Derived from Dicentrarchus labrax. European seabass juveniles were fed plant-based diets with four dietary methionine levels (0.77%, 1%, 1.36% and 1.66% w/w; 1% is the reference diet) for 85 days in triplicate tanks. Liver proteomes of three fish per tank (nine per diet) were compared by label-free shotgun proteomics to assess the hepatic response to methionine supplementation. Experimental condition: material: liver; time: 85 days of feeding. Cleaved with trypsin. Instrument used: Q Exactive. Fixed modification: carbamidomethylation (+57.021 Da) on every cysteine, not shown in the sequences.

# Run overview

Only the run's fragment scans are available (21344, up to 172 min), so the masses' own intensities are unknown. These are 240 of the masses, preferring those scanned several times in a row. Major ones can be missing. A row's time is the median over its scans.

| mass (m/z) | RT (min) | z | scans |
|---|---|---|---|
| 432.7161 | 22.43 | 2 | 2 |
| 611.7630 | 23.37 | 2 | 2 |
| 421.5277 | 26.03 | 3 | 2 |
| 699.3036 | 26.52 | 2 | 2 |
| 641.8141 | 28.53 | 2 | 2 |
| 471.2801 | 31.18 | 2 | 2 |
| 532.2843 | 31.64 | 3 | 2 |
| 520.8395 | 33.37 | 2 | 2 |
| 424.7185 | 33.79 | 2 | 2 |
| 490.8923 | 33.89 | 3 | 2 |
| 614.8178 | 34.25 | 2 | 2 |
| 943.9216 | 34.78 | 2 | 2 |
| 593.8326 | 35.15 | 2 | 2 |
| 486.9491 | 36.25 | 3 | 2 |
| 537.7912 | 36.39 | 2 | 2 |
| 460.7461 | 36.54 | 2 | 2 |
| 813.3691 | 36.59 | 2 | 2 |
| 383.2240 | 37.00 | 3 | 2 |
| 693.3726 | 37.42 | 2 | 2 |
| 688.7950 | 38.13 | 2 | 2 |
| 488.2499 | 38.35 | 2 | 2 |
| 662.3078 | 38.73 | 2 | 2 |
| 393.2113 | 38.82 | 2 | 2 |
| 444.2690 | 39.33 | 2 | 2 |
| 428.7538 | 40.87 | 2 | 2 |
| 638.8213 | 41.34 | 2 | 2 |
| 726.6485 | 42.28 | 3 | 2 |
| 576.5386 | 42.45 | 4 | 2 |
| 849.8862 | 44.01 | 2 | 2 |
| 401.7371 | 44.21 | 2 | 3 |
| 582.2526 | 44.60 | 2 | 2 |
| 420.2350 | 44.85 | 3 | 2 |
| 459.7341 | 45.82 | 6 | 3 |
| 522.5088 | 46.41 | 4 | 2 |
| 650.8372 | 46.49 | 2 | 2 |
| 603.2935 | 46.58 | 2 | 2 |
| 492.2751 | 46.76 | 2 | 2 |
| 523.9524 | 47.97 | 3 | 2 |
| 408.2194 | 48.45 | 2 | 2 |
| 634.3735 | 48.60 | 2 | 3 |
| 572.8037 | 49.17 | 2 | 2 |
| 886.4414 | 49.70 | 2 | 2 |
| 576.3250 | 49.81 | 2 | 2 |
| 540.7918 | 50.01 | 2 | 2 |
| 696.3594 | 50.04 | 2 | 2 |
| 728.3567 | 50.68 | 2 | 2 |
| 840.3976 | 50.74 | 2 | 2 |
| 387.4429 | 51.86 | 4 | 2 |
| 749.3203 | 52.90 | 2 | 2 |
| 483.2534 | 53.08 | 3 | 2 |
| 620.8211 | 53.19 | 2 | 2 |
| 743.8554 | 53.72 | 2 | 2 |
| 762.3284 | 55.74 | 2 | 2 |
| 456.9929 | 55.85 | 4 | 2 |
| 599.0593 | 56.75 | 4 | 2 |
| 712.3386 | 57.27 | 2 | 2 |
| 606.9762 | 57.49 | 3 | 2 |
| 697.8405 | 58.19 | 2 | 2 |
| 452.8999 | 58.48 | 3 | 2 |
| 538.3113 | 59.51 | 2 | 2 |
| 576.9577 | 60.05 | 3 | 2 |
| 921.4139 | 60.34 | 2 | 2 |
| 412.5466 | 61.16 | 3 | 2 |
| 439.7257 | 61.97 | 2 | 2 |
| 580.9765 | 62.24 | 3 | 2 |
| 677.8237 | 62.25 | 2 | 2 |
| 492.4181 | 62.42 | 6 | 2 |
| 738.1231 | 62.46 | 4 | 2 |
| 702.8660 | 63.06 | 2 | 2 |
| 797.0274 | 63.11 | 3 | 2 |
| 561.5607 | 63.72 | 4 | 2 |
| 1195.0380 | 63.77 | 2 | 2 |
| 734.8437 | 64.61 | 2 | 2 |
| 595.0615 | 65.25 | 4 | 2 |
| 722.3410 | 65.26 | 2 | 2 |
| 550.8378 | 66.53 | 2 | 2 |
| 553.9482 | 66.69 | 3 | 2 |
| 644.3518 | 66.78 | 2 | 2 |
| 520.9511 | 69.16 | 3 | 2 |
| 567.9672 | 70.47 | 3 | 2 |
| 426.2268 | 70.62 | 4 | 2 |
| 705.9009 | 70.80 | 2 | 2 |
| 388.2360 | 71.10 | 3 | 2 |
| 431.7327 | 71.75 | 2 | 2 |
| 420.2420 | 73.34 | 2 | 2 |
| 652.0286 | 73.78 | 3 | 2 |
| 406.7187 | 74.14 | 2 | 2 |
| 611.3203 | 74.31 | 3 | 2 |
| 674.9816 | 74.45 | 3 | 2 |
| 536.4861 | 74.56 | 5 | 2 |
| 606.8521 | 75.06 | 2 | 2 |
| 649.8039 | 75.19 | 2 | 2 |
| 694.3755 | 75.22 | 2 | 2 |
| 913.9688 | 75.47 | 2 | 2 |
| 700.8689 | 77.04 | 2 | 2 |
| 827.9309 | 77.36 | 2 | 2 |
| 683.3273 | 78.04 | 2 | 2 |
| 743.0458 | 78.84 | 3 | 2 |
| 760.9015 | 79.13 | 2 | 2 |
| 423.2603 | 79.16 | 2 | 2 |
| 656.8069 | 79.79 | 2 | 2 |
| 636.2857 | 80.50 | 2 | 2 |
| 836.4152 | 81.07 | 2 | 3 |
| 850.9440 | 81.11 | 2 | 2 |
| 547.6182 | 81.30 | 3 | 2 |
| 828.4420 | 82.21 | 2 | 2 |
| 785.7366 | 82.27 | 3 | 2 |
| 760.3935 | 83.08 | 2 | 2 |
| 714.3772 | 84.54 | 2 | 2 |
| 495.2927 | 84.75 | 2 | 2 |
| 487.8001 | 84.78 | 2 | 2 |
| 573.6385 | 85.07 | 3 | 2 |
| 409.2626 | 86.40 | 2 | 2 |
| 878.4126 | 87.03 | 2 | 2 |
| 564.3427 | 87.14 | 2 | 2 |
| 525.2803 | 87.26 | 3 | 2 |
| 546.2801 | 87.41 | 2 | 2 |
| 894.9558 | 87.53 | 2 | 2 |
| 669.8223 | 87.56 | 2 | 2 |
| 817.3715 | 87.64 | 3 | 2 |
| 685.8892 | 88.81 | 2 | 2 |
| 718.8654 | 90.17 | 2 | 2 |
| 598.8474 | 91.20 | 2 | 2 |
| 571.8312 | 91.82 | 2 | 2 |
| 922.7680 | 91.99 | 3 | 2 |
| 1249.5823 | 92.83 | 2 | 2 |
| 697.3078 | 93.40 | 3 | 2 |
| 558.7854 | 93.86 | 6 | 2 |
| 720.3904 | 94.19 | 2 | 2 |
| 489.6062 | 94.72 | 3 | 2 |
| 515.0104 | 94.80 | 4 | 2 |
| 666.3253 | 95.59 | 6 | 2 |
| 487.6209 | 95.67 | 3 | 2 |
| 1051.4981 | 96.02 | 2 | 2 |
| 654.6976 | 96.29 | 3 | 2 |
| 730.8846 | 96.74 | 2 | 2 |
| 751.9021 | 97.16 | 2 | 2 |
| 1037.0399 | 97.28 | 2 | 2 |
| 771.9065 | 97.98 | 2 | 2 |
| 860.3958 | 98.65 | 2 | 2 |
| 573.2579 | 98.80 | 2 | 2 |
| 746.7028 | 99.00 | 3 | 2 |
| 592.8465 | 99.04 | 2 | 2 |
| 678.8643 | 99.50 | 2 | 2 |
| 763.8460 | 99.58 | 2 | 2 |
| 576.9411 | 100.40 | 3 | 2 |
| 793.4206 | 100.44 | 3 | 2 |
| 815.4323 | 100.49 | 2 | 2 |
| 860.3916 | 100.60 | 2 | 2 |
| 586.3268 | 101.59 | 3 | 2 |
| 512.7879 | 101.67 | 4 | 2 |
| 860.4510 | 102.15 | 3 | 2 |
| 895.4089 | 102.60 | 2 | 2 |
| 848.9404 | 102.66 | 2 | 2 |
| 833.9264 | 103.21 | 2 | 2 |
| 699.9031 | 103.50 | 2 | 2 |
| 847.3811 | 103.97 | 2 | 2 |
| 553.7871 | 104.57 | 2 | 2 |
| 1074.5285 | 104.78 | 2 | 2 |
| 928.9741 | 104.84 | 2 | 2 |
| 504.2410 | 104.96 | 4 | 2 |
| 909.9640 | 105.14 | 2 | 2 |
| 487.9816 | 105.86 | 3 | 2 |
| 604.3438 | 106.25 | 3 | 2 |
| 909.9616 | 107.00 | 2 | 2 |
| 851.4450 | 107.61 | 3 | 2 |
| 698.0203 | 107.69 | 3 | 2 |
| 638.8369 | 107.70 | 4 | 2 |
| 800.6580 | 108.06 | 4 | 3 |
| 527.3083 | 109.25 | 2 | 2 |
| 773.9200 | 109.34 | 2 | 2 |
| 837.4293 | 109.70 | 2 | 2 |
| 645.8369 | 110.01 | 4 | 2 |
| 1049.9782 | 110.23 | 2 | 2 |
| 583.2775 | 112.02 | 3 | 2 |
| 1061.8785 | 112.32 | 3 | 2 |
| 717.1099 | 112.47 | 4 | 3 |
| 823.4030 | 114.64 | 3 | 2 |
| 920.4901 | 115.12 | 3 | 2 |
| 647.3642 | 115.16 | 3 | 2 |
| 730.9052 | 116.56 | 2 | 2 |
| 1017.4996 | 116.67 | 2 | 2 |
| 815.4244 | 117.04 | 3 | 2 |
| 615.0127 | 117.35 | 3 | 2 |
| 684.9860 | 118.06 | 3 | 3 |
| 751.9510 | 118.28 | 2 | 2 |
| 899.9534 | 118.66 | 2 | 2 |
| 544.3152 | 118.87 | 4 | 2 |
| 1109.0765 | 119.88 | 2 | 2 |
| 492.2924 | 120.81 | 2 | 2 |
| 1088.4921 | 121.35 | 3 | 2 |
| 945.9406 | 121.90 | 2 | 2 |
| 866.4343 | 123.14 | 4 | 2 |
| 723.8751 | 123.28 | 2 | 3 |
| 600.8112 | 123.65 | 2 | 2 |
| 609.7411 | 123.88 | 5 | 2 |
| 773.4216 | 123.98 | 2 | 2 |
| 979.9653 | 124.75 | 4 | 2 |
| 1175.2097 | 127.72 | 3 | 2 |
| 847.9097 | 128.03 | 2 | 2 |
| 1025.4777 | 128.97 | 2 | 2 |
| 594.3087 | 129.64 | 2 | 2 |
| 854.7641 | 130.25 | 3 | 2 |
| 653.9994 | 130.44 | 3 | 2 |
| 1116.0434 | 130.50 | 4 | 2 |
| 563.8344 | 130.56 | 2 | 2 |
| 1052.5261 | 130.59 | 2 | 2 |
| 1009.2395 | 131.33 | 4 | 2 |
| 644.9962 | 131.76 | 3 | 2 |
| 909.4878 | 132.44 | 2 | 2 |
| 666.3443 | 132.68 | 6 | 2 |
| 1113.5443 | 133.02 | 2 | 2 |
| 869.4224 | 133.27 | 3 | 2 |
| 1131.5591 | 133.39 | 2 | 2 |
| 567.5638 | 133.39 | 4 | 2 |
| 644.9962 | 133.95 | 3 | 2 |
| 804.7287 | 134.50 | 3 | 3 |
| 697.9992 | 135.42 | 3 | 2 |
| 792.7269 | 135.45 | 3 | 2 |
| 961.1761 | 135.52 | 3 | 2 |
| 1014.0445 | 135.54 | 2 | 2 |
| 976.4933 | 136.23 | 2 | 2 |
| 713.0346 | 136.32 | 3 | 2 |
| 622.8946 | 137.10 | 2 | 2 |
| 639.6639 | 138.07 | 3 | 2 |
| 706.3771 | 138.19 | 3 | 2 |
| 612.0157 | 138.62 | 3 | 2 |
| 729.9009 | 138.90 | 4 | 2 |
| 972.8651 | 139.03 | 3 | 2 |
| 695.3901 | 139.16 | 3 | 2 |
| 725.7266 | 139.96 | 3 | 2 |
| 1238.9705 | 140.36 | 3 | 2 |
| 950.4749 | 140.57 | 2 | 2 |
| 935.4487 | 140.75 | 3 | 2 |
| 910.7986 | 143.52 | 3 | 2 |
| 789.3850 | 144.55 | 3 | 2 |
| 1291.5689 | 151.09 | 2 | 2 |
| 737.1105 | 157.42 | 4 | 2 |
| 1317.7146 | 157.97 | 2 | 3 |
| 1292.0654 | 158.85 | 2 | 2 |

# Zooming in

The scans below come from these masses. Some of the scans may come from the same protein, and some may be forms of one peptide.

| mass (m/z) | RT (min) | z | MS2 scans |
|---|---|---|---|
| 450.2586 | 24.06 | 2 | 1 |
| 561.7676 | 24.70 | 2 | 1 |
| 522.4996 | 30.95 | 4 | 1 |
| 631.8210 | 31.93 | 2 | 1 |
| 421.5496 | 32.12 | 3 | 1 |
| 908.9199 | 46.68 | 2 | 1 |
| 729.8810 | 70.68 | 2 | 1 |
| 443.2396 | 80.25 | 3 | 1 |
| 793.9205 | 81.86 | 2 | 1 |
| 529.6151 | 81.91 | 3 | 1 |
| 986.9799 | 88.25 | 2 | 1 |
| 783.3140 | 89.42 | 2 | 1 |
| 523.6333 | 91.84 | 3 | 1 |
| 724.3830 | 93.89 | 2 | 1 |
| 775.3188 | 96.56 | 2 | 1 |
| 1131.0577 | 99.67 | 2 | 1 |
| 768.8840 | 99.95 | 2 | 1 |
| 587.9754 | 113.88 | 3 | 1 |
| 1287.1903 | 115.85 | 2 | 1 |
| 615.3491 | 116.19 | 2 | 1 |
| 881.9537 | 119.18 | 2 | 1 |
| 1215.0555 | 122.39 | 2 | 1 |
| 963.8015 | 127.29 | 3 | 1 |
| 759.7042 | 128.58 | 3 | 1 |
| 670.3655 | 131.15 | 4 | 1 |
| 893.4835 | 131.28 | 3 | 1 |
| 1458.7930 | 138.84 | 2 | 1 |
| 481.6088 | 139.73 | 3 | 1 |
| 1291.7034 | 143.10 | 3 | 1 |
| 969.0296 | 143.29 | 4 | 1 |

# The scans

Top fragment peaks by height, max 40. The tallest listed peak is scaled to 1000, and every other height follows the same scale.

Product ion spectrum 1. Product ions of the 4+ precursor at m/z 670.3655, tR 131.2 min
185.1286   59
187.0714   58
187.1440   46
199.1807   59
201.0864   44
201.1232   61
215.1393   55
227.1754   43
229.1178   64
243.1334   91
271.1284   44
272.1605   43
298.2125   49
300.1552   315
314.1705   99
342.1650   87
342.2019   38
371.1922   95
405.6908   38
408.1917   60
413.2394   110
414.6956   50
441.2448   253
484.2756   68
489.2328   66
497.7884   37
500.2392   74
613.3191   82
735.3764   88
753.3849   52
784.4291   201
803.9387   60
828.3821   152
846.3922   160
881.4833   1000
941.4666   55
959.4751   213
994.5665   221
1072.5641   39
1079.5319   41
Fragment annotation:
AL internal	185.1286
EG internal	187.0714
TL-CO internal	187.1440
LL-CO internal	199.1807
EA internal	201.0864
LD-CO internal	201.1232
TL internal	215.1393
LL internal	227.1754
LD internal	229.1178
LE internal	243.1334
AIL internal	298.2125
ALD internal	300.1552
LEA internal	314.1705
ALDA internal	371.1922
LDAI internal	413.2394
b(9)-H2O++	414.6956
y(8)++	441.2448
y(9)++	497.7884
b(5)	500.2392
y(7)	784.4291
y(15)++	803.9387
b(9)-H2O	828.3821
b(9)	846.3922
y(8)	881.4833
b(10)-H2O	941.4666
b(10)	959.4751
y(9)	994.5665
b(11)	1072.5641
Likeliest peptide: KEGNASGTTLLEALDAILPPARPTDK 0.90
Source protein: Elongation factor 1-alpha (LOC127358272, A0A8C4GTH8)

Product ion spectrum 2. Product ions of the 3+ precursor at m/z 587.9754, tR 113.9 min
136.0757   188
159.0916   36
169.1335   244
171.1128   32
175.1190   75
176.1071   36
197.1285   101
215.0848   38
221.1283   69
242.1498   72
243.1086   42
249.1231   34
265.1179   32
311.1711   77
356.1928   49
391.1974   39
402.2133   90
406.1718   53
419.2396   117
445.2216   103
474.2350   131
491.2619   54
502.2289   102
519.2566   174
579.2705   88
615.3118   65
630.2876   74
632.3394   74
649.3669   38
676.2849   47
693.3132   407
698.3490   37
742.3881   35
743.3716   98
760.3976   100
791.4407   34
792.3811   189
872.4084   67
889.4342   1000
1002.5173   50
Fragment annotation:
Y immonium	136.0757
PV-CO internal	169.1335
b(2)	171.1128
y(1)	175.1190
PV internal	197.1285
b(3)	242.1498
GAN internal	243.1086
PVN internal	311.1711
b(4)	356.1928
NYL internal	391.1974
y(3)-NH3	402.2133
GANY internal	406.1718
y(3)	419.2396
y(7)++	445.2216
a(5)	491.2619
b(5)-NH3	502.2289
b(5)	519.2566
y(4)	579.2705
b(6)-NH3	615.3118
b(6)	632.3394
y(5)-NH3	676.2849
y(5)	693.3132
b(7)-H2O	742.3881
b(7)-NH3	743.3716
b(7)	760.3976
y(6)	792.3811
y(7)-NH3	872.4084
y(7)	889.4342
y(8)	1002.5173
Likeliest peptide: LGANYLQIPVNCPFR 0.99
Source protein: Catalase (cat, A0A8C4IF59)

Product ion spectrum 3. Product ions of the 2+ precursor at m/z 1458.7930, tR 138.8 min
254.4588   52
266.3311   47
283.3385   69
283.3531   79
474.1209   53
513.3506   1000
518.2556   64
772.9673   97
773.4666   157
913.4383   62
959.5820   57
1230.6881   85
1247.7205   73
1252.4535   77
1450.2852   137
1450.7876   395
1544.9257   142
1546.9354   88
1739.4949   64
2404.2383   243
Fragment annotation:
y(4)	513.3506
y(14)++	772.9673
y(14)++ isotope	773.4666
y(11)-NH3	1230.6881
y(11)	1247.7205
p-NH3++	1450.2852
p-NH3++ isotope	1450.7876
y(14)	1544.9257
b(24)	2404.2383
Likeliest peptide: EGNASGTTLLEALDAILPPARPTDKPLR 0.60
Source protein: Elongation factor 1-alpha (LOC127358272, A0A8C4GTH8), if the peptide is right

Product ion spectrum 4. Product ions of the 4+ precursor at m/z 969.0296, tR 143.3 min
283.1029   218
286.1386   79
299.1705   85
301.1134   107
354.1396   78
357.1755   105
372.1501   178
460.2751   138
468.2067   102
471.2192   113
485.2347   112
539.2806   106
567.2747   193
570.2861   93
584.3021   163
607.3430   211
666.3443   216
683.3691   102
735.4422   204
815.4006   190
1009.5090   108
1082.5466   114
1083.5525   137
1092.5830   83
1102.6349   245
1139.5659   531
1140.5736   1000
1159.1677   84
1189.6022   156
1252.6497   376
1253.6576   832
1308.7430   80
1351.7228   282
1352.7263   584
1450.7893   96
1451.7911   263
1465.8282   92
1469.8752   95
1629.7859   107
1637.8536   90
Fragment annotation:
b(3)-H2O	283.1029
b(3)	301.1134
b(4)-H2O	354.1396
b(4)	372.1501
y(12)++	735.4422
y(19)++	1102.6349
y(20)++	1159.1677
y(23)++	1308.7430
y(12)	1469.8752
Likeliest peptide: EGNASGTTLLEALDAILPPARPTDKPLRLPLQDVYK 0.60
Source protein: Elongation factor 1-alpha (LOC127358272, A0A8C4GTH8), if the peptide is right
Probably mixed in: LNAGEVVIGDGGFVFALEK [z=2] - b(3) 299.1705, y(4) 460.2751, b(5) 485.2347, b(6) 584.3021, y(5) 607.3430, b(7) 683.3691, b(12) 1082.5466, y(11) 1139.5659, y(12) 1252.6497, y(13) 1351.7228, y(14) 1450.7893

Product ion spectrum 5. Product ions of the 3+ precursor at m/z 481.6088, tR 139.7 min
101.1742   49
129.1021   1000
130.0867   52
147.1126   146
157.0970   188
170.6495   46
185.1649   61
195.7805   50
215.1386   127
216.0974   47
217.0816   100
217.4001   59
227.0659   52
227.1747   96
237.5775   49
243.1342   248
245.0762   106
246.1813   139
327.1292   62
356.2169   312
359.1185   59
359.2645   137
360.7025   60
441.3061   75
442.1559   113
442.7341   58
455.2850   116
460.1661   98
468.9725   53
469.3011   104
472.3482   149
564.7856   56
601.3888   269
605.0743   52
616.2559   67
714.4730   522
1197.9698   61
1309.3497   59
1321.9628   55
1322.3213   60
Fragment annotation:
a(2)	129.1021
y(1)-NH3	130.0867
y(1)	147.1126
b(2)	157.0970
TI internal	215.1386
NT internal	216.0974
DE-CO internal	217.0816
DE-H2O internal	227.0659
II internal	227.1747
IE internal	243.1342
DE internal	245.0762
y(2)	246.1813
IIE internal	356.2169
DEN internal	359.1185
y(3)	359.2645
EILV internal	455.2850
DENT internal	460.1661
IIEI internal	469.3011
y(4)	472.3482
y(5)	601.3888
b(6)	616.2559
y(6)	714.4730
Likeliest peptide: GVDENTIIEILVK 0.99
Source protein: Annexin (anxa1a, A0A8P4KE11)

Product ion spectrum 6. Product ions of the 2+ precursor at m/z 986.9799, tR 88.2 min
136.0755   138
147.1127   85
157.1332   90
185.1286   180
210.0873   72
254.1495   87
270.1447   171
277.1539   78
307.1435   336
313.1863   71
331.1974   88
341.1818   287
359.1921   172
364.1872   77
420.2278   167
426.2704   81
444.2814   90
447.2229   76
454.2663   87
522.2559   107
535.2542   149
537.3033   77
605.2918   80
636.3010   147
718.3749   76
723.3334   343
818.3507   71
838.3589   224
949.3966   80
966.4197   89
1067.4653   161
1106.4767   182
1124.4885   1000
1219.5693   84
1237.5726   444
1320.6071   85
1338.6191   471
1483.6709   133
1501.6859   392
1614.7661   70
Fragment annotation:
Y immonium	136.0755
y(1)	147.1127
a(2)	157.1332
b(2)	185.1286
b(3)-H2O	254.1495
LY internal	277.1539
y(2)	307.1435
a(4)	331.1974
b(4)-H2O	341.1818
b(4)	359.1921
SLY internal	364.1872
y(3)	420.2278
b(5)-H2O	454.2663
y(4)	535.2542
y(5)	636.3010
b(7)-H2O	718.3749
y(6)	723.3334
y(7)	838.3589
y(8)-NH3	949.3966
y(8)	966.4197
y(9)	1067.4653
y(10)-H2O	1106.4767
y(10)	1124.4885
y(11)-H2O	1219.5693
y(11)	1237.5726
y(12)	1338.6191
y(13)-H2O	1483.6709
y(13)	1501.6859
y(14)	1614.7661
Likeliest peptide: IASSLYTLGTQDSTDLCK 0.99
Source protein: PX domain-containing protein (A0A8P4GFU0)

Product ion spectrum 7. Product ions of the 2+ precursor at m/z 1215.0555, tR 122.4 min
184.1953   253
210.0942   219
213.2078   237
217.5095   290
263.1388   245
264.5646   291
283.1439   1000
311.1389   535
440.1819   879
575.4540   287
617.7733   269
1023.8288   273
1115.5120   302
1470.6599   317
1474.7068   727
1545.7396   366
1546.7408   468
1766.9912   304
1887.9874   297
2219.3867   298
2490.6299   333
Fragment annotation:
YV internal	263.1388
a(2)	283.1439
b(2)	311.1389
b(3)	440.1819
y(9)	1115.5120
y(12)	1474.7068
y(13)	1545.7396
y(13) isotope	1546.7408
Likeliest peptide: YFEVTDEAPYVHYLSMYSSK 0.90
Source protein: Coronin (coro1a, A0A8C4ERZ8)

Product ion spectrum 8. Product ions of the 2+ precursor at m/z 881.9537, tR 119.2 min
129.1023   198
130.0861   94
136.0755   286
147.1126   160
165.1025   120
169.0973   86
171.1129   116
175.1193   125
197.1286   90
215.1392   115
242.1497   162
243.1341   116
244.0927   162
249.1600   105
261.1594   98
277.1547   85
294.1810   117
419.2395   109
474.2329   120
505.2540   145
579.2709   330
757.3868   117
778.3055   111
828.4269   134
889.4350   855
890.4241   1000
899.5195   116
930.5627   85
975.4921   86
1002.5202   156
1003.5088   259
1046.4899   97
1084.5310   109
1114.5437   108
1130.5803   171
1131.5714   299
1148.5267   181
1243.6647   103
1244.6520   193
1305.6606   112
Relative to scan 2, this peptide measures about 0.99 Da heavier. Recurring here: that scan's b(2), b(3), y(1), y(3) and y(4). Shifted by that mass: that scan's y(7) to 890.4241, y(8) to 1003.5088.
Fragment annotation:
Y immonium	136.0755
b(2)	171.1129
y(1)	175.1193
PV internal	197.1286
b(3)	242.1497
YL-CO internal	249.1600
YL internal	277.1547
y(3)	419.2395
y(4)	579.2709
y(7)	890.4241
y(8)	1003.5088
y(9)-NH3	1114.5437
y(9)	1131.5714
y(10)	1244.6520
Likeliest peptide: LGANYLQIPVN(+0.98)CPFR 0.75; else LGAN(+0.98)YLQIPVNCPFR 0.20
The doubt is over which residue is modified.
Source protein: Catalase (cat, A0A8C4IF59)

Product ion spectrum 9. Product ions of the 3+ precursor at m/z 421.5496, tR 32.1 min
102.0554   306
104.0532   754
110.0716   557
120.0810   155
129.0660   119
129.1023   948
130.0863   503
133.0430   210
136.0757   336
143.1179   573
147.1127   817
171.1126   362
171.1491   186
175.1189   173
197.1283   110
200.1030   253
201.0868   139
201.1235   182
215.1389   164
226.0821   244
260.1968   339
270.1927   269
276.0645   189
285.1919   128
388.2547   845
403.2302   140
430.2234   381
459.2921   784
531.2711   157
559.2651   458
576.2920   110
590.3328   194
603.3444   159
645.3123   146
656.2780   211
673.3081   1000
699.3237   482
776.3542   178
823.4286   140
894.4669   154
Fragment annotation:
E immonium	102.0554
M immonium	104.0532
AG internal	129.0660
y(1)-H2O	129.1023
y(1)-NH3	130.0863
C(cam) immonium	133.0430
y(1)	147.1127
AGA internal	200.1030
y(2)	260.1968
b(2)	270.1927
y(4)	388.2547
b(3)	430.2234
y(5)	459.2921
a(4)	531.2711
b(4)	559.2651
y(6)	590.3328
a(5)	645.3123
b(5)-NH3	656.2780
b(5)	673.3081
Likeliest peptide: RLCENMAGALK 0.99
Source protein: Catalase (cat, A0A8C4IF59)

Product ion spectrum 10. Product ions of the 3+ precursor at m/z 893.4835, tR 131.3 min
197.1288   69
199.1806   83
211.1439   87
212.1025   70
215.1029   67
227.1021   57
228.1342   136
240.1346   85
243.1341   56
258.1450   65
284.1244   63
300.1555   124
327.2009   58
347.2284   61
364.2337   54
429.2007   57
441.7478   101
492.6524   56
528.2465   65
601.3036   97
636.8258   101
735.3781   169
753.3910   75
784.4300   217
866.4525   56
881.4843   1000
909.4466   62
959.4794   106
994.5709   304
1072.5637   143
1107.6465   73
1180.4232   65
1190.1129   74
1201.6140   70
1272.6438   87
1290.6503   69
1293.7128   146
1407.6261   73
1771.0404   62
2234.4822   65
Same neutral mass as scan 1, at another charge and at about the same time. Recurring here: scan 1's b(10), b(11), y(7), y(8) and y(9).
Fragment annotation:
LP internal	211.1439
b(2)-H2O	240.1346
LE internal	243.1341
b(2)	258.1450
ALD internal	300.1555
EALD internal	429.2007
b(12)++	601.3036
b(13)++	636.8258
y(7)	784.4300
y(8)	881.4843
b(10)	959.4794
y(9)	994.5709
b(11)	1072.5637
y(10)	1107.6465
b(12)	1201.6140
b(13)	1272.6438
y(12)	1293.7128
Likeliest peptide: KEGNASGTTLLEALDAILPPARPTDK 0.90
Source protein: Elongation factor 1-alpha (LOC127358272, A0A8C4GTH8)

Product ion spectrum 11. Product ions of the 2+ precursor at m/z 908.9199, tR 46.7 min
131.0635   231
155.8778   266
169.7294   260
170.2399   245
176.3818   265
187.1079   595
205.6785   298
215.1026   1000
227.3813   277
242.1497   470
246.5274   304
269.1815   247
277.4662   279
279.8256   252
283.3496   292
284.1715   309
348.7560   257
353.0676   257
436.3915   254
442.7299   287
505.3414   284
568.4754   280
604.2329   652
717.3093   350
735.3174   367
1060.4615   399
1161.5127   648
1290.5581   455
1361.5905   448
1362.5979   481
Fragment annotation:
a(2)	187.1079
b(2)	215.1026
LQ internal	242.1497
y(2)	284.1715
y(4)	604.2329
y(5)	717.3093
y(8)	1060.4615
y(9)	1161.5127
y(10)	1290.5581
y(11)	1361.5905
y(11) isotope	1362.5979
Likeliest peptide: DVLQAETSQQLCCHK 0.99
Source protein: PX domain-containing protein (A0A8P4GFU0)

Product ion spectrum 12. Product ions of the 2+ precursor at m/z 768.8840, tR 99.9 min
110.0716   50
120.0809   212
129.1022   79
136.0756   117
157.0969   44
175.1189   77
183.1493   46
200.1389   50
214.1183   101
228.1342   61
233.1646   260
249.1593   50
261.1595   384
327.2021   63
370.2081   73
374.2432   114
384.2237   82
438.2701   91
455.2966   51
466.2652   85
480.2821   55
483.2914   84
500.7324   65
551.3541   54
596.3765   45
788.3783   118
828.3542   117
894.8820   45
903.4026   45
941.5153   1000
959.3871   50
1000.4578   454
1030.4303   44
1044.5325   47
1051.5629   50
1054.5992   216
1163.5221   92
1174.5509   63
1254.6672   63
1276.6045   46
Fragment annotation:
F immonium	120.0809
Y immonium	136.0756
y(1)	175.1189
a(2)	233.1646
b(2)	261.1595
b(3)	374.2432
y(8)++	500.7324
y(6)	788.3783
y(7)	903.4026
y(8)	1000.4578
y(9)	1163.5221
y(10)	1276.6045
Likeliest peptide: FILYPDQNGQWR 0.99
Source protein: Uncharacterized protein (myg1, A0A8C4F4U6)
Probably mixed in: GVVNILPGSGALVGQR [z=2] - b(2) 157.0969, b(4) 370.2081, b(5) 483.2914, b(6) 596.3765, y(10) 941.5153, y(11) 1054.5992

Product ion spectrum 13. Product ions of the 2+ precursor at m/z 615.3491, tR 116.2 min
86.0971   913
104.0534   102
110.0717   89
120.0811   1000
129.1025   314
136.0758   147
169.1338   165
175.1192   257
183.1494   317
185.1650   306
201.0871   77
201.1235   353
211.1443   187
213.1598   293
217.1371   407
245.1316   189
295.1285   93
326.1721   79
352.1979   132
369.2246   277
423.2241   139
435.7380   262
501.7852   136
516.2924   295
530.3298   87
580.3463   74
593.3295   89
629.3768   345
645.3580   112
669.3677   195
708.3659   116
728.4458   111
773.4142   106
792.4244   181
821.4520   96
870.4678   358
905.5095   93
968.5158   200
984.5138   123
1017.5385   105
Fragment annotation:
L/I immonium	86.0971
F immonium	120.0811
y(1)	175.1192
a(2)	185.1650
b(2)	213.1598
y(7)++	435.7380
y(4)	530.3298
y(5)	645.3580
y(6)	773.4142
y(7)	870.4678
y(8)	1017.5385
Likeliest peptide: LVFPQDLLER 0.99
Source protein: Minor histocompatibility antigen H13 (hm13, A0A8C4IDQ0)

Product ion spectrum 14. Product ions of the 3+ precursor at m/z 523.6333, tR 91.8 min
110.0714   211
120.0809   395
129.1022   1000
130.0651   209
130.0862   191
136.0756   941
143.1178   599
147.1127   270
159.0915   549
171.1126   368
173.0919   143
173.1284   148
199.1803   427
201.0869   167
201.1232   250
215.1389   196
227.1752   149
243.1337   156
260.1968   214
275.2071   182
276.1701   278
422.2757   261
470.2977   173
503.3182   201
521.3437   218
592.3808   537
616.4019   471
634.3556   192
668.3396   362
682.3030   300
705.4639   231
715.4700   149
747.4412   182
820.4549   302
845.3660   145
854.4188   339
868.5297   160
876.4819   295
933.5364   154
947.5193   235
Fragment annotation:
F immonium	120.0809
y(1)-H2O	129.1022
y(1)-NH3	130.0862
y(1)	147.1127
W immonium	159.0915
y(2)	260.1968
LDKL internal	470.2977
y(4)	503.3182
y(5)	616.4019
b(6)	668.3396
y(6)	715.4700
b(7)	854.4188
Likeliest peptide: SSFKFAWVLDKLK 0.99
Source protein: a variant or close relative of Elongation factor 1-alpha (LOC127358272, A0A8C4GTH8)

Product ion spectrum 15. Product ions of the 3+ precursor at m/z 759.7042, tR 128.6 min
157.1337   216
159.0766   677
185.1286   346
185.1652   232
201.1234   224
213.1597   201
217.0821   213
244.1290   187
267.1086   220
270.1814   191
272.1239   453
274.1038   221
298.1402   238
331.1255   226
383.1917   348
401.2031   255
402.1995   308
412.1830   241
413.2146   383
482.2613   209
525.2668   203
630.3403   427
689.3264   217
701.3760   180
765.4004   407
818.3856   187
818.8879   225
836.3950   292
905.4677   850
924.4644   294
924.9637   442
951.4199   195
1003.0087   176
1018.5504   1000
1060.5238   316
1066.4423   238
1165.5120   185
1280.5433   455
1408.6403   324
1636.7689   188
Fragment annotation:
b(2)	159.0766
GVL internal	270.1814
DGV internal	272.1239
b(3)	274.1038
b(4)	331.1255
b(5)-H2O	412.1830
y(3)	413.2146
b(6)-H2O	525.2668
y(5)	689.3264
y(14)++	818.3856
y(14)++ isotope	818.8879
y(6)	836.3950
y(16)++	924.4644
y(16)++ isotope	924.9637
y(7)	951.4199
y(8)	1066.4423
y(9)	1165.5120
y(10)	1280.5433
y(11)	1408.6403
Likeliest peptide: SADGVLVAGVKDVDDFFEHEK 0.99
Source protein: PX domain-containing protein (A0A8P4GFU0)

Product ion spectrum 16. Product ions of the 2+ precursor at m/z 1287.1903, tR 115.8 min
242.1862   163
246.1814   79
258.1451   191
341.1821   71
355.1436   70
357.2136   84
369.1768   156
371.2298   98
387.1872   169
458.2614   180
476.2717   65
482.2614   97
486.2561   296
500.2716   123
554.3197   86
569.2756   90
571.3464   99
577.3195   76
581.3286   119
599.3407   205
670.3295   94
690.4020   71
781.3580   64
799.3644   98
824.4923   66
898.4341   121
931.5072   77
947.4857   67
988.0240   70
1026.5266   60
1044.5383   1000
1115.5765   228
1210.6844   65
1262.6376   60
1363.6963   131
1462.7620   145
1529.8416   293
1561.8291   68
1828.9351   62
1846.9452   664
Fragment annotation:
LK internal	242.1862
y(2)	246.1814
TGV internal	258.1451
PPC internal	355.1436
y(3)-H2O	357.2136
b(4)-H2O	369.1768
TGVL internal	371.2298
b(4)	387.1872
y(4)-H2O	458.2614
y(4)	476.2717
b(5)	486.2561
PPCLT internal	569.2756
a(6)	571.3464
y(5)	577.3195
b(6)-H2O	581.3286
b(6)	599.3407
y(6)	690.4020
b(8)	824.4923
y(8)	947.4857
y(18)++	988.0240
y(9)-H2O	1026.5266
y(9)	1044.5383
y(10)	1115.5765
b(12)	1210.6844
y(11)	1262.6376
y(12)	1363.6963
y(13)	1462.7620
b(15)	1529.8416
y(14)	1561.8291
y(17)-H2O	1828.9351
y(17)	1846.9452
Likeliest peptide: VETGVLKPGMVVTFAPPCLTTEVK 0.99
Source protein: Elongation factor 1-alpha (LOC127358272, A0A8C4GTH8)

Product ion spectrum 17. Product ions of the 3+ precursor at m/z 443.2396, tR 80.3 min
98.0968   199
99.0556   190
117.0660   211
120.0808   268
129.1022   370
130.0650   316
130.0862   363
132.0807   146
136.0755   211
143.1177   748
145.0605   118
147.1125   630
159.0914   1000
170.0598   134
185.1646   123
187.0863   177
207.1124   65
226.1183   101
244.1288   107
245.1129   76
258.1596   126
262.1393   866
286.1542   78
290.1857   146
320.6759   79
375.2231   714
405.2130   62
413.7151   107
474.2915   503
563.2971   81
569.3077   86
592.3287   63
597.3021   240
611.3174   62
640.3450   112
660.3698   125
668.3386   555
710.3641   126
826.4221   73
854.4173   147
Relative to scan 14, the neutral mass is about 241.18 Da lighter. Shared peaks include that scan's b(6), b(7) and y(1). Moved by the same mass: scan 14's y(4) to 262.1393 (y(2) here), y(5) to 375.2231 (y(3) here), y(6) to 474.2915 (y(4) here).
Fragment annotation:
F immonium	120.0808
y(1)-H2O	129.1022
y(1)-NH3	130.0862
y(1)	147.1125
W immonium	159.0914
y(2)-H2O	244.1288
y(2)-NH3	245.1129
WV-CO internal	258.1596
y(2)	262.1393
WV internal	286.1542
y(3)	375.2231
y(4)	474.2915
a(5)	569.3077
b(5)	597.3021
a(6)	640.3450
y(5)	660.3698
b(6)	668.3386
a(7)	826.4221
b(7)	854.4173
Likeliest peptide: SSFKFAWVLDK 0.99
Source protein: a variant or close relative of Elongation factor 1-alpha (LOC127358272, A0A8C4GTH8)

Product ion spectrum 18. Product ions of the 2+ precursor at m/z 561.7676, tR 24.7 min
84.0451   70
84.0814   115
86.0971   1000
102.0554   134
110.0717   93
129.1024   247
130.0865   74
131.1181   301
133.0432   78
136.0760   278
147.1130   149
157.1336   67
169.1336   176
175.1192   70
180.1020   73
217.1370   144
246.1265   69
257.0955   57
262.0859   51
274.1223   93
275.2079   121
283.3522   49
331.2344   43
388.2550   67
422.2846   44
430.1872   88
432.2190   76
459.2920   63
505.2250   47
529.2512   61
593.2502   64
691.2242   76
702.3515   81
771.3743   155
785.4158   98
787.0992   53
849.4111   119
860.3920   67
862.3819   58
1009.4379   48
Compared with scan 9, the neutral mass is about 140.11 Da lighter. Shared peaks include that scan's y(1), y(4) and y(5).
Fragment annotation:
E-H2O immonium	84.0451
K-NH3 immonium	84.0814
L/I immonium	86.0971
E immonium	102.0554
y(1)-H2O	129.1024
y(1)-NH3	130.0865
C(cam) immonium	133.0432
y(1)	147.1130
a(2)	246.1265
b(2)	274.1223
y(3)	331.2344
y(4)	388.2550
y(5)	459.2920
y(9)++	505.2250
y(8)-CH4SO	785.4158
y(8)	849.4111
y(9)	1009.4379
Likeliest peptide: LCENM(+15.99)AGALK 0.99
Source protein: Catalase (cat, A0A8C4IF59)

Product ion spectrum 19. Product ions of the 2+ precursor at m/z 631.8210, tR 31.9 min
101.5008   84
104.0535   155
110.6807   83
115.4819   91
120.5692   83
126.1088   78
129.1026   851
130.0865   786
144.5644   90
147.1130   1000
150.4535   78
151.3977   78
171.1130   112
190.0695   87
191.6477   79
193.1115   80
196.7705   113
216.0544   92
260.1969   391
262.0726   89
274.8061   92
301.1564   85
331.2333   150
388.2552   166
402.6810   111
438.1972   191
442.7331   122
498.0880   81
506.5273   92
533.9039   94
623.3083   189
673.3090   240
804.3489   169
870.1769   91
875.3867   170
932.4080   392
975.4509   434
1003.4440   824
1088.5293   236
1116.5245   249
Same neutral mass as scan 9, in a different charge state and at about the same time. Recurring here: scan 9's b(5), y(1), y(2) and y(4).
Fragment annotation:
M immonium	104.0535
y(1)-H2O	129.1026
y(1)-NH3	130.0865
y(1)	147.1130
y(2)	260.1969
y(3)	331.2333
y(4)	388.2552
b(6)++	402.6810
b(7)++	438.1972
p-NH3++	623.3083
b(5)	673.3090
b(6)	804.3489
b(7)	875.3867
b(8)	932.4080
a(9)	975.4509
b(9)	1003.4440
y(10)-H2O	1088.5293
b(10)	1116.5245
Likeliest peptide: RLCENMAGALK 0.99
Source protein: Catalase (cat, A0A8C4IF59)

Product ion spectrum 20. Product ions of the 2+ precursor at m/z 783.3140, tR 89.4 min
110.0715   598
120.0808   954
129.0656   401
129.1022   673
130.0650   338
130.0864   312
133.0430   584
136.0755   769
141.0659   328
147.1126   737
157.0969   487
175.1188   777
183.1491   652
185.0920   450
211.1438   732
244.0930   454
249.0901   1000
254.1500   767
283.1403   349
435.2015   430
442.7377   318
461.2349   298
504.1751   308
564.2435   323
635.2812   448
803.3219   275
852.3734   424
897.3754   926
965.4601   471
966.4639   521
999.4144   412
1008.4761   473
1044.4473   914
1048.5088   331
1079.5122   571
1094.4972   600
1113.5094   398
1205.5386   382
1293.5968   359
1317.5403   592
Fragment annotation:
F immonium	120.0808
y(1)	175.1188
b(2)-CH4SO	185.0920
b(2)	249.0901
y(3)	435.2015
b(5)-H2O	504.1751
y(4)	564.2435
y(5)	635.2812
y(7)	897.3754
y(8)	1044.4473
y(11)	1317.5403
Likeliest peptide: M(+15.99)TGSEFDFAEMER 0.99
Source protein: Rab GDP dissociation inhibitor (A0A8C4NUK5)

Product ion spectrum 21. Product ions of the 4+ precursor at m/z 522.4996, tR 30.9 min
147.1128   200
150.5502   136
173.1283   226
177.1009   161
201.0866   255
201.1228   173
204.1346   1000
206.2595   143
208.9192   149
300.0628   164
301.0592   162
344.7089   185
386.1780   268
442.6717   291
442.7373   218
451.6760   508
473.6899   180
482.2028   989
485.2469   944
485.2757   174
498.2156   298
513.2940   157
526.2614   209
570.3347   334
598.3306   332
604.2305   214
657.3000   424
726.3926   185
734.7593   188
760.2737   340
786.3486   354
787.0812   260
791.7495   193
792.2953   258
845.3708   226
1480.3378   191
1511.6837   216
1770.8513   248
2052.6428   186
Fragment annotation:
y(1)	147.1128
b(3)	386.1780
b(4)	485.2469
a(5)	570.3347
b(5)	598.3306
y(4)	604.2305
b(6)	726.3926
y(6)	845.3708
Likeliest peptide: NRDVLQAETSQQLCCHK 0.90
Source protein: PX domain-containing protein (A0A8P4GFU0)

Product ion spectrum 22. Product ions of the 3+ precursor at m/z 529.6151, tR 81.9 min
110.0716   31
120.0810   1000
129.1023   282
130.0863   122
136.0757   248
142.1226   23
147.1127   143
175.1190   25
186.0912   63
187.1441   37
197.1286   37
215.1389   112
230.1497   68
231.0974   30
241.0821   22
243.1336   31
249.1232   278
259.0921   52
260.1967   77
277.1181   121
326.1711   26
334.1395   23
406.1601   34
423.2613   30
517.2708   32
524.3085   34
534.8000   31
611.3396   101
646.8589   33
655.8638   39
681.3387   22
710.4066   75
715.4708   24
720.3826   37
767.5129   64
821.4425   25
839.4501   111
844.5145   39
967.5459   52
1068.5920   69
Fragment annotation:
F immonium	120.0810
y(1)-H2O	129.1023
y(1)-NH3	130.0863
Y immonium	136.0757
y(1)	147.1127
IT-CO internal	187.1441
IT-H2O internal	197.1286
IT internal	215.1389
TK internal	230.1497
EE-CO internal	231.0974
EE-H2O internal	241.0821
EI internal	243.1336
a(2)	249.1232
EE internal	259.0921
y(2)	260.1967
b(2)	277.1181
b(3)	406.1601
y(3)	423.2613
y(4)	524.3085
y(9)++	534.8000
y(5)	611.3396
y(11)-H2O++	646.8589
y(11)++	655.8638
y(6)	710.4066
y(12)++	720.3826
y(7)-H2O	821.4425
y(7)	839.4501
y(8)	967.5459
y(9)	1068.5920
Likeliest peptide: FEEITKEVSTYIK 0.99
Source protein: Elongation factor 1-alpha (LOC127358272, A0A8C4GTH8)

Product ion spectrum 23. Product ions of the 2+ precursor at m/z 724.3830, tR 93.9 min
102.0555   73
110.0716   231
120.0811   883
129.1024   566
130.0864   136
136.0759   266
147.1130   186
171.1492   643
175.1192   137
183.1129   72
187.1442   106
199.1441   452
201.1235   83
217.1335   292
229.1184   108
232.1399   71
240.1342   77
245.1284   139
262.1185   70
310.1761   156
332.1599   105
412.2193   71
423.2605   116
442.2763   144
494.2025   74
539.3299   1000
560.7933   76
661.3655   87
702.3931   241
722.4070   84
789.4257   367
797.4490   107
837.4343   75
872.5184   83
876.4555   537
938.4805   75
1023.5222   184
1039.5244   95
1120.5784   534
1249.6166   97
Fragment annotation:
E immonium	102.0555
F immonium	120.0811
Y immonium	136.0759
a(2)	171.1492
y(1)	175.1192
b(2)	199.1441
VE-CO internal	201.1235
PF-CO internal	217.1335
VE internal	229.1184
y(2)	232.1399
PF internal	245.1284
b(3)-H2O	310.1761
PFS internal	332.1599
y(4)	442.2763
y(5)	539.3299
y(10)++	560.7933
y(6)	702.3931
y(7)	789.4257
y(8)	876.4555
y(9)	1023.5222
y(10)	1120.5784
y(11)	1249.6166
Likeliest peptide: VVEPFSSYPPLGR 0.99
Source protein: Elongation factor 1-alpha (LOC127358272, A0A8C4GTH8)

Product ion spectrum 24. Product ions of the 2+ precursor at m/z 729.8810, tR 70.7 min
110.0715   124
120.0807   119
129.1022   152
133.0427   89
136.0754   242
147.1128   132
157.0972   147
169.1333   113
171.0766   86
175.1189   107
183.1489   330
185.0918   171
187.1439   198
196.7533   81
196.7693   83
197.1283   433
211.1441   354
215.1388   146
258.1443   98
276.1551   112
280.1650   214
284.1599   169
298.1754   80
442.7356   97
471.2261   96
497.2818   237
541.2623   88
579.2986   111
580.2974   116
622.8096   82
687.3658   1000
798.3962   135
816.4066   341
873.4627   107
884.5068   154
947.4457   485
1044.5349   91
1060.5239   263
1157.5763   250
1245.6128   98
Fragment annotation:
y(1)-H2O	129.1022
y(1)	147.1128
SP-CO internal	157.0972
PL-CO internal	183.1489
SP internal	185.0918
a(2)	187.1439
b(2)-H2O	197.1283
PL internal	211.1441
b(2)	215.1388
y(2)-H2O	258.1443
y(2)	276.1551
SPL-H2O internal	280.1650
b(3)-H2O	284.1599
SPL internal	298.1754
PLME internal	471.2261
PNSIE internal	541.2623
y(10)++	579.2986
y(11)++	622.8096
y(6)	687.3658
y(7)-H2O	798.3962
y(7)	816.4066
y(8)	947.4457
y(9)	1060.5239
y(10)	1157.5763
Likeliest peptide: ITSPLMEPNSIEK 0.99
Source protein: Proteasome subunit alpha type (psma5, A0A8P4KFC5)

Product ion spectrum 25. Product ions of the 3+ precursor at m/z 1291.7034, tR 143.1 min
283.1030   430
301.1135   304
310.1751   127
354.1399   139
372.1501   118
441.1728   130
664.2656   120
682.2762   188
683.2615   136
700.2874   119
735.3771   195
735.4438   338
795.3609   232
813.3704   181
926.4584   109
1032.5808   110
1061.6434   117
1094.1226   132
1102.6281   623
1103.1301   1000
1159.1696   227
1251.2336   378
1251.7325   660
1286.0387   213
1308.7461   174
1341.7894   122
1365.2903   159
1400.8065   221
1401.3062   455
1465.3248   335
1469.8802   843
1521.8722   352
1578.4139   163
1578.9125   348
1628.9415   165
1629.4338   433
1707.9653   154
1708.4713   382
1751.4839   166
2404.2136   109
Fragment annotation:
b(3)-H2O	283.1030
b(3)	301.1135
y(2)	310.1751
b(4)-H2O	354.1399
b(4)	372.1501
b(5)-H2O	441.1728
b(8)-H2O	700.2874
y(12)++	735.4438
b(9)-H2O	813.3704
b(10)-H2O	926.4584
y(19)-NH3++	1094.1226
y(19)++	1102.6281
y(19)++ isotope	1103.1301
y(20)++	1159.1696
y(22)++	1251.2336
y(22)++ isotope	1251.7325
p-NH3+++	1286.0387
y(23)++	1308.7461
y(11)	1341.7894
y(24)++	1365.2903
y(25)++	1400.8065
y(25)++ isotope	1401.3062
y(26)++	1465.3248
y(12)	1469.8802
y(27)++	1521.8722
y(28)++	1578.4139
y(28)++ isotope	1578.9125
y(29)++	1628.9415
y(29)++ isotope	1629.4338
y(31)++	1707.9653
y(31)++ isotope	1708.4713
y(32)++	1751.4839
b(24)	2404.2136
Likeliest peptide: EGNASGTTLLEALDAILPPARPTDKPLRLPLQDVYK 0.90
Source protein: Elongation factor 1-alpha (LOC127358272, A0A8C4GTH8)

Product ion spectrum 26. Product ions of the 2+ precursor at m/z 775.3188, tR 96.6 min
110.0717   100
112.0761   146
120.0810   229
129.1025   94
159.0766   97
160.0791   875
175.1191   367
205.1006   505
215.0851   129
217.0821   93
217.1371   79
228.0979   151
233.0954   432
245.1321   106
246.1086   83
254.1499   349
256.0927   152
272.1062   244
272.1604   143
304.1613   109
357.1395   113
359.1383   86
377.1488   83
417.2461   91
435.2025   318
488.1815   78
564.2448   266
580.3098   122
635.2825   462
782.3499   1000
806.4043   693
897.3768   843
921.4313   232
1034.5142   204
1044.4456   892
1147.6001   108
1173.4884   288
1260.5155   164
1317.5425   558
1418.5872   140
Against scan 20, this peptide measures about 15.99 Da lighter. Recurring here: scan 20's y(1), y(3), y(4), y(5), y(7), y(8) and y(11). Shifted by that mass: scan 20's b(2) to 233.0954.
Fragment annotation:
F immonium	120.0810
TG internal	159.0766
y(1)	175.1191
a(2)	205.1006
b(2)-H2O	215.0851
SE internal	217.0821
TGS-H2O internal	228.0979
b(2)	233.0954
TGS internal	246.1086
b(3)-H2O	272.1062
y(2)	304.1613
b(4)-H2O	359.1383
b(4)	377.1488
y(3)	435.2025
b(5)-H2O	488.1815
y(4)	564.2448
y(5)	635.2825
y(6)	782.3499
y(7)	897.3768
y(8)	1044.4456
y(9)	1173.4884
y(10)	1260.5155
y(11)	1317.5425
y(12)	1418.5872
Likeliest peptide: MTGSEFDFAEMER 0.99
Source protein: Rab GDP dissociation inhibitor (A0A8C4NUK5)

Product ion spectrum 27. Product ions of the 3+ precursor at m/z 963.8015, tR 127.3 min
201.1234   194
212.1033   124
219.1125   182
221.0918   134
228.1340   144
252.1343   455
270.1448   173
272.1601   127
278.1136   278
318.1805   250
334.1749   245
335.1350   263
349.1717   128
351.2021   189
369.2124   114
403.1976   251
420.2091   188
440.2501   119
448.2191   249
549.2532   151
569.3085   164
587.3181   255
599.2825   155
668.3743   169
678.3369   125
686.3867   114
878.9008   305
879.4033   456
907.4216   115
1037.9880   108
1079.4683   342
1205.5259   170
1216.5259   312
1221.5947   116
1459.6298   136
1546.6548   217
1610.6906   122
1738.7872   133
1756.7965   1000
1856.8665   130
Fragment annotation:
TV internal	201.1234
NP internal	212.1033
AF internal	219.1125
GY internal	221.0918
PAT-H2O internal	252.1343
PAT internal	270.1448
ATV internal	272.1601
YN internal	278.1136
VAF internal	318.1805
b(3)	334.1749
GYN internal	335.1350
y(3)	349.1717
PATV internal	369.2124
y(4)	420.2091
PATVA internal	440.2501
b(4)	448.2191
y(5)	549.2532
PATVAF internal	587.3181
b(6)-NH3	599.2825
PISGWH internal	678.3369
y(16)++	878.9008
y(16)++ isotope	879.4033
y(8)	907.4216
y(10)	1079.4683
y(11)	1216.5259
y(23)++	1221.5947
y(13)	1459.6298
y(14)	1546.6548
y(16)-H2O	1738.7872
y(16)	1756.7965
Likeliest peptide: IGYNPATVAFVPISGWHGDNMLEASDK 0.80; else IGYNPATVAFVPISGWHGDNMLEGSEK 0.10
Another sequence also explains some of the peaks.
Source protein: a variant or close relative of Elongation factor 1-alpha (LOC127358272, A0A8C4GTH8), if the peptide is right

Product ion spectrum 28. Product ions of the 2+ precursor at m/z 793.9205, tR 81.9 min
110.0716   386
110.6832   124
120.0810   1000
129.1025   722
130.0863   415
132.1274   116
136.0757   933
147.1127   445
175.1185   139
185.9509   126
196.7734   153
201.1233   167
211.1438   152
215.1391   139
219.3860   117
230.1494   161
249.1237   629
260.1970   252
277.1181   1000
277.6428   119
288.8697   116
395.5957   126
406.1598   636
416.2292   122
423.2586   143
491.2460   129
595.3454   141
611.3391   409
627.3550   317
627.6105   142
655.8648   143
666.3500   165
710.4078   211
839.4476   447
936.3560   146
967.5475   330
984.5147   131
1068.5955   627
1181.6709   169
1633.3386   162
The same neutral mass as scan 22, in a different charge state and at about the same time. Shared peaks include scan 22's y(2), y(3), y(5), y(6), y(7), y(8), y(9) and y(11)++.
Fragment annotation:
F immonium	120.0810
y(1)-H2O	129.1025
y(1)-NH3	130.0863
Y immonium	136.0757
y(1)	147.1127
IT internal	215.1391
TK internal	230.1494
a(2)	249.1237
y(2)	260.1970
b(2)	277.1181
b(3)	406.1598
y(3)	423.2586
y(5)	611.3391
y(11)++	655.8648
y(6)	710.4078
y(7)	839.4476
y(8)	967.5475
y(9)	1068.5955
y(10)	1181.6709
Likeliest peptide: FEEITKEVSTYIK 0.99
Source protein: Elongation factor 1-alpha (LOC127358272, A0A8C4GTH8)

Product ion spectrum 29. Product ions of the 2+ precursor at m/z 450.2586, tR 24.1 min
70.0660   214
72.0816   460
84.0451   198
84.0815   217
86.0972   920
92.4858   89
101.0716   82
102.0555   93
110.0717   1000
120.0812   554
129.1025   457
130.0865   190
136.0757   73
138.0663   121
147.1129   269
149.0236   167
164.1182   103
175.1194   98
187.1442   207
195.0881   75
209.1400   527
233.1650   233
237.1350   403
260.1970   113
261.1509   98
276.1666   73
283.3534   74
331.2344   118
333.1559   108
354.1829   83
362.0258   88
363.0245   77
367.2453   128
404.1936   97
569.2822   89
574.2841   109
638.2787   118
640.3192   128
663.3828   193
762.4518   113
Fragment annotation:
V immonium	72.0816
Q-NH3 immonium	84.0451
K-NH3 immonium	84.0815
L/I immonium	86.0972
Q immonium	101.0716
H immonium	110.0717
F immonium	120.0812
y(1)-H2O	129.1025
y(1)-NH3	130.0865
y(1)	147.1129
a(2)	209.1400
b(2)	237.1350
y(2)	260.1970
y(3)	331.2344
FGQ internal	333.1559
FGQA internal	404.1936
b(5)	569.2822
b(6)	640.3192
y(6)	663.3828
y(7)	762.4518
Likeliest peptide: HVFGQALK 0.99
Source protein: Coronin (coro1a, A0A8C4ERZ8)

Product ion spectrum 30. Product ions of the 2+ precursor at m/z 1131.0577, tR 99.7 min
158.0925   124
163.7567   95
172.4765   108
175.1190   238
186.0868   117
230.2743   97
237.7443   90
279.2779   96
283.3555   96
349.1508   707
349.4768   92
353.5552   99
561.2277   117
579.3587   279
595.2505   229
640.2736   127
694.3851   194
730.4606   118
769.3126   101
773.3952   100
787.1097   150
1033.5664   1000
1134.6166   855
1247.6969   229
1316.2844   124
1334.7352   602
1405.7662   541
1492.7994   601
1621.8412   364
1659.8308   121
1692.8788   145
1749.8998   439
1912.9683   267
Fragment annotation:
a(2)	158.0925
y(1)	175.1190
b(2)	186.0868
b(3)	349.1508
y(4)	579.3587
b(6)	640.2736
y(5)	694.3851
b(7)	769.3126
y(8)	1033.5664
y(9)	1134.6166
y(10)	1247.6969
y(11)	1334.7352
y(12)	1405.7662
y(13)	1492.7994
y(14)	1621.8412
y(15)	1692.8788
y(16)	1749.8998
y(17)	1912.9683
Likeliest peptide: NAYYGAESASITPLEDLYKR 0.99
Source protein: Rab GDP dissociation inhibitor (A0A8C4NUK5)

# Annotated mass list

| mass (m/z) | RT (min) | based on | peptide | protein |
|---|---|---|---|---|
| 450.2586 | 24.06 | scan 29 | HVFGQALK | coro1a |
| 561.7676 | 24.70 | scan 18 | LCENM(+15.99)AGALK | cat |
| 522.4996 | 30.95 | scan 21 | NRDVLQAETSQQLCCHK | PX domain-containing protein (A0A8P4GFU0) |
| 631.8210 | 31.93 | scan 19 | RLCENMAGALK | cat |
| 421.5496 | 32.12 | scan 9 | RLCENMAGALK | cat |
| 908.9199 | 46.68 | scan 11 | DVLQAETSQQLCCHK | PX domain-containing protein (A0A8P4GFU0) |
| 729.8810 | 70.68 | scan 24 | ITSPLMEPNSIEK | psma5 |
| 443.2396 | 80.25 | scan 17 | SSFKFAWVLDK | a variant or close relative of Elongation factor 1-alpha (A0A8C4GTH8) |
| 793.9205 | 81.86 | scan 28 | FEEITKEVSTYIK | Elongation factor 1-alpha (A0A8C4GTH8) |
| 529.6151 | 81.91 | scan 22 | FEEITKEVSTYIK | Elongation factor 1-alpha (A0A8C4GTH8) |
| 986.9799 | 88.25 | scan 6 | IASSLYTLGTQDSTDLCK | PX domain-containing protein (A0A8P4GFU0) |
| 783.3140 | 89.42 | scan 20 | M(+15.99)TGSEFDFAEMER | Rab GDP dissociation inhibitor (A0A8C4NUK5) |
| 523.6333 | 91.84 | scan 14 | SSFKFAWVLDKLK | a variant or close relative of Elongation factor 1-alpha (A0A8C4GTH8) |
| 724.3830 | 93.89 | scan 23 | VVEPFSSYPPLGR | Elongation factor 1-alpha (A0A8C4GTH8) |
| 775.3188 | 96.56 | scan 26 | MTGSEFDFAEMER | Rab GDP dissociation inhibitor (A0A8C4NUK5) |
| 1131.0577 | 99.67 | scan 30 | NAYYGAESASITPLEDLYKR | Rab GDP dissociation inhibitor (A0A8C4NUK5) |
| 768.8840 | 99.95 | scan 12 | FILYPDQNGQWR | myg1 |
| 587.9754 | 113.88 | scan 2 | LGANYLQIPVNCPFR | cat |
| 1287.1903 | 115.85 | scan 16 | VETGVLKPGMVVTFAPPCLTTEVK | Elongation factor 1-alpha (A0A8C4GTH8) |
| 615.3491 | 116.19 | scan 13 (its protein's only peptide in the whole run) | LVFPQDLLER | hm13 (rests on one peptide) |
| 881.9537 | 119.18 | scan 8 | LGANYLQIPVN(+0.98)CPFR (site uncertain) | cat |
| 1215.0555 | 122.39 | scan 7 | YFEVTDEAPYVHYLSMYSSK | coro1a |
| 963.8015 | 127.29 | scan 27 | IGYNPATVAFVPISGWHGDNMLEASDK (uncertain) | a variant or close relative of Elongation factor 1-alpha (A0A8C4GTH8), if the peptide is right |
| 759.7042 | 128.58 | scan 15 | SADGVLVAGVKDVDDFFEHEK | PX domain-containing protein (A0A8P4GFU0) |
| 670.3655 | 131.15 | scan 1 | KEGNASGTTLLEALDAILPPARPTDK | Elongation factor 1-alpha (A0A8C4GTH8) |
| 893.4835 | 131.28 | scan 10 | KEGNASGTTLLEALDAILPPARPTDK | Elongation factor 1-alpha (A0A8C4GTH8) |
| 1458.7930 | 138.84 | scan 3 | EGNASGTTLLEALDAILPPARPTDKPLR (uncertain) | Elongation factor 1-alpha (A0A8C4GTH8), if the peptide is right |
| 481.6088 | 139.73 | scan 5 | GVDENTIIEILVK | anxa1a |
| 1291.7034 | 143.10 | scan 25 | EGNASGTTLLEALDAILPPARPTDKPLRLPLQDVYK | Elongation factor 1-alpha (A0A8C4GTH8) |
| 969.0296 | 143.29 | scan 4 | EGNASGTTLLEALDAILPPARPTDKPLRLPLQDVYK (uncertain) | Elongation factor 1-alpha (A0A8C4GTH8), if the peptide is right |

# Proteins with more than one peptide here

- Scans 1, 10, 14, 16, 17, 22, 23, 25 and 28: 7 peptides of Elongation factor 1-alpha (LOC127358272, A0A8C4GTH8) or of its close relatives. Scans 3, 4 and 27 may belong here too.
- Scans 2, 8, 9, 18 and 19: 3 peptides of Catalase (cat, A0A8C4IF59). These scans cover residues 366-380 and 458-468 of its 527 residues.
- Scans 6, 11, 15 and 21: 4 peptides of PX domain-containing protein (A0A8P4GFU0). These scans cover residues 466-486, 520-537 and 606-622 of its 678 residues.
- Scans 7 and 29: 2 peptides of Coronin (coro1a, A0A8C4ERZ8). These scans cover residues 13-20 and 293-312 of its 470 residues.
- Scans 20, 26 and 30: 2 peptides of Rab GDP dissociation inhibitor (A0A8C4NUK5). These scans cover residues 34-53 and 422-434 of its 446 residues.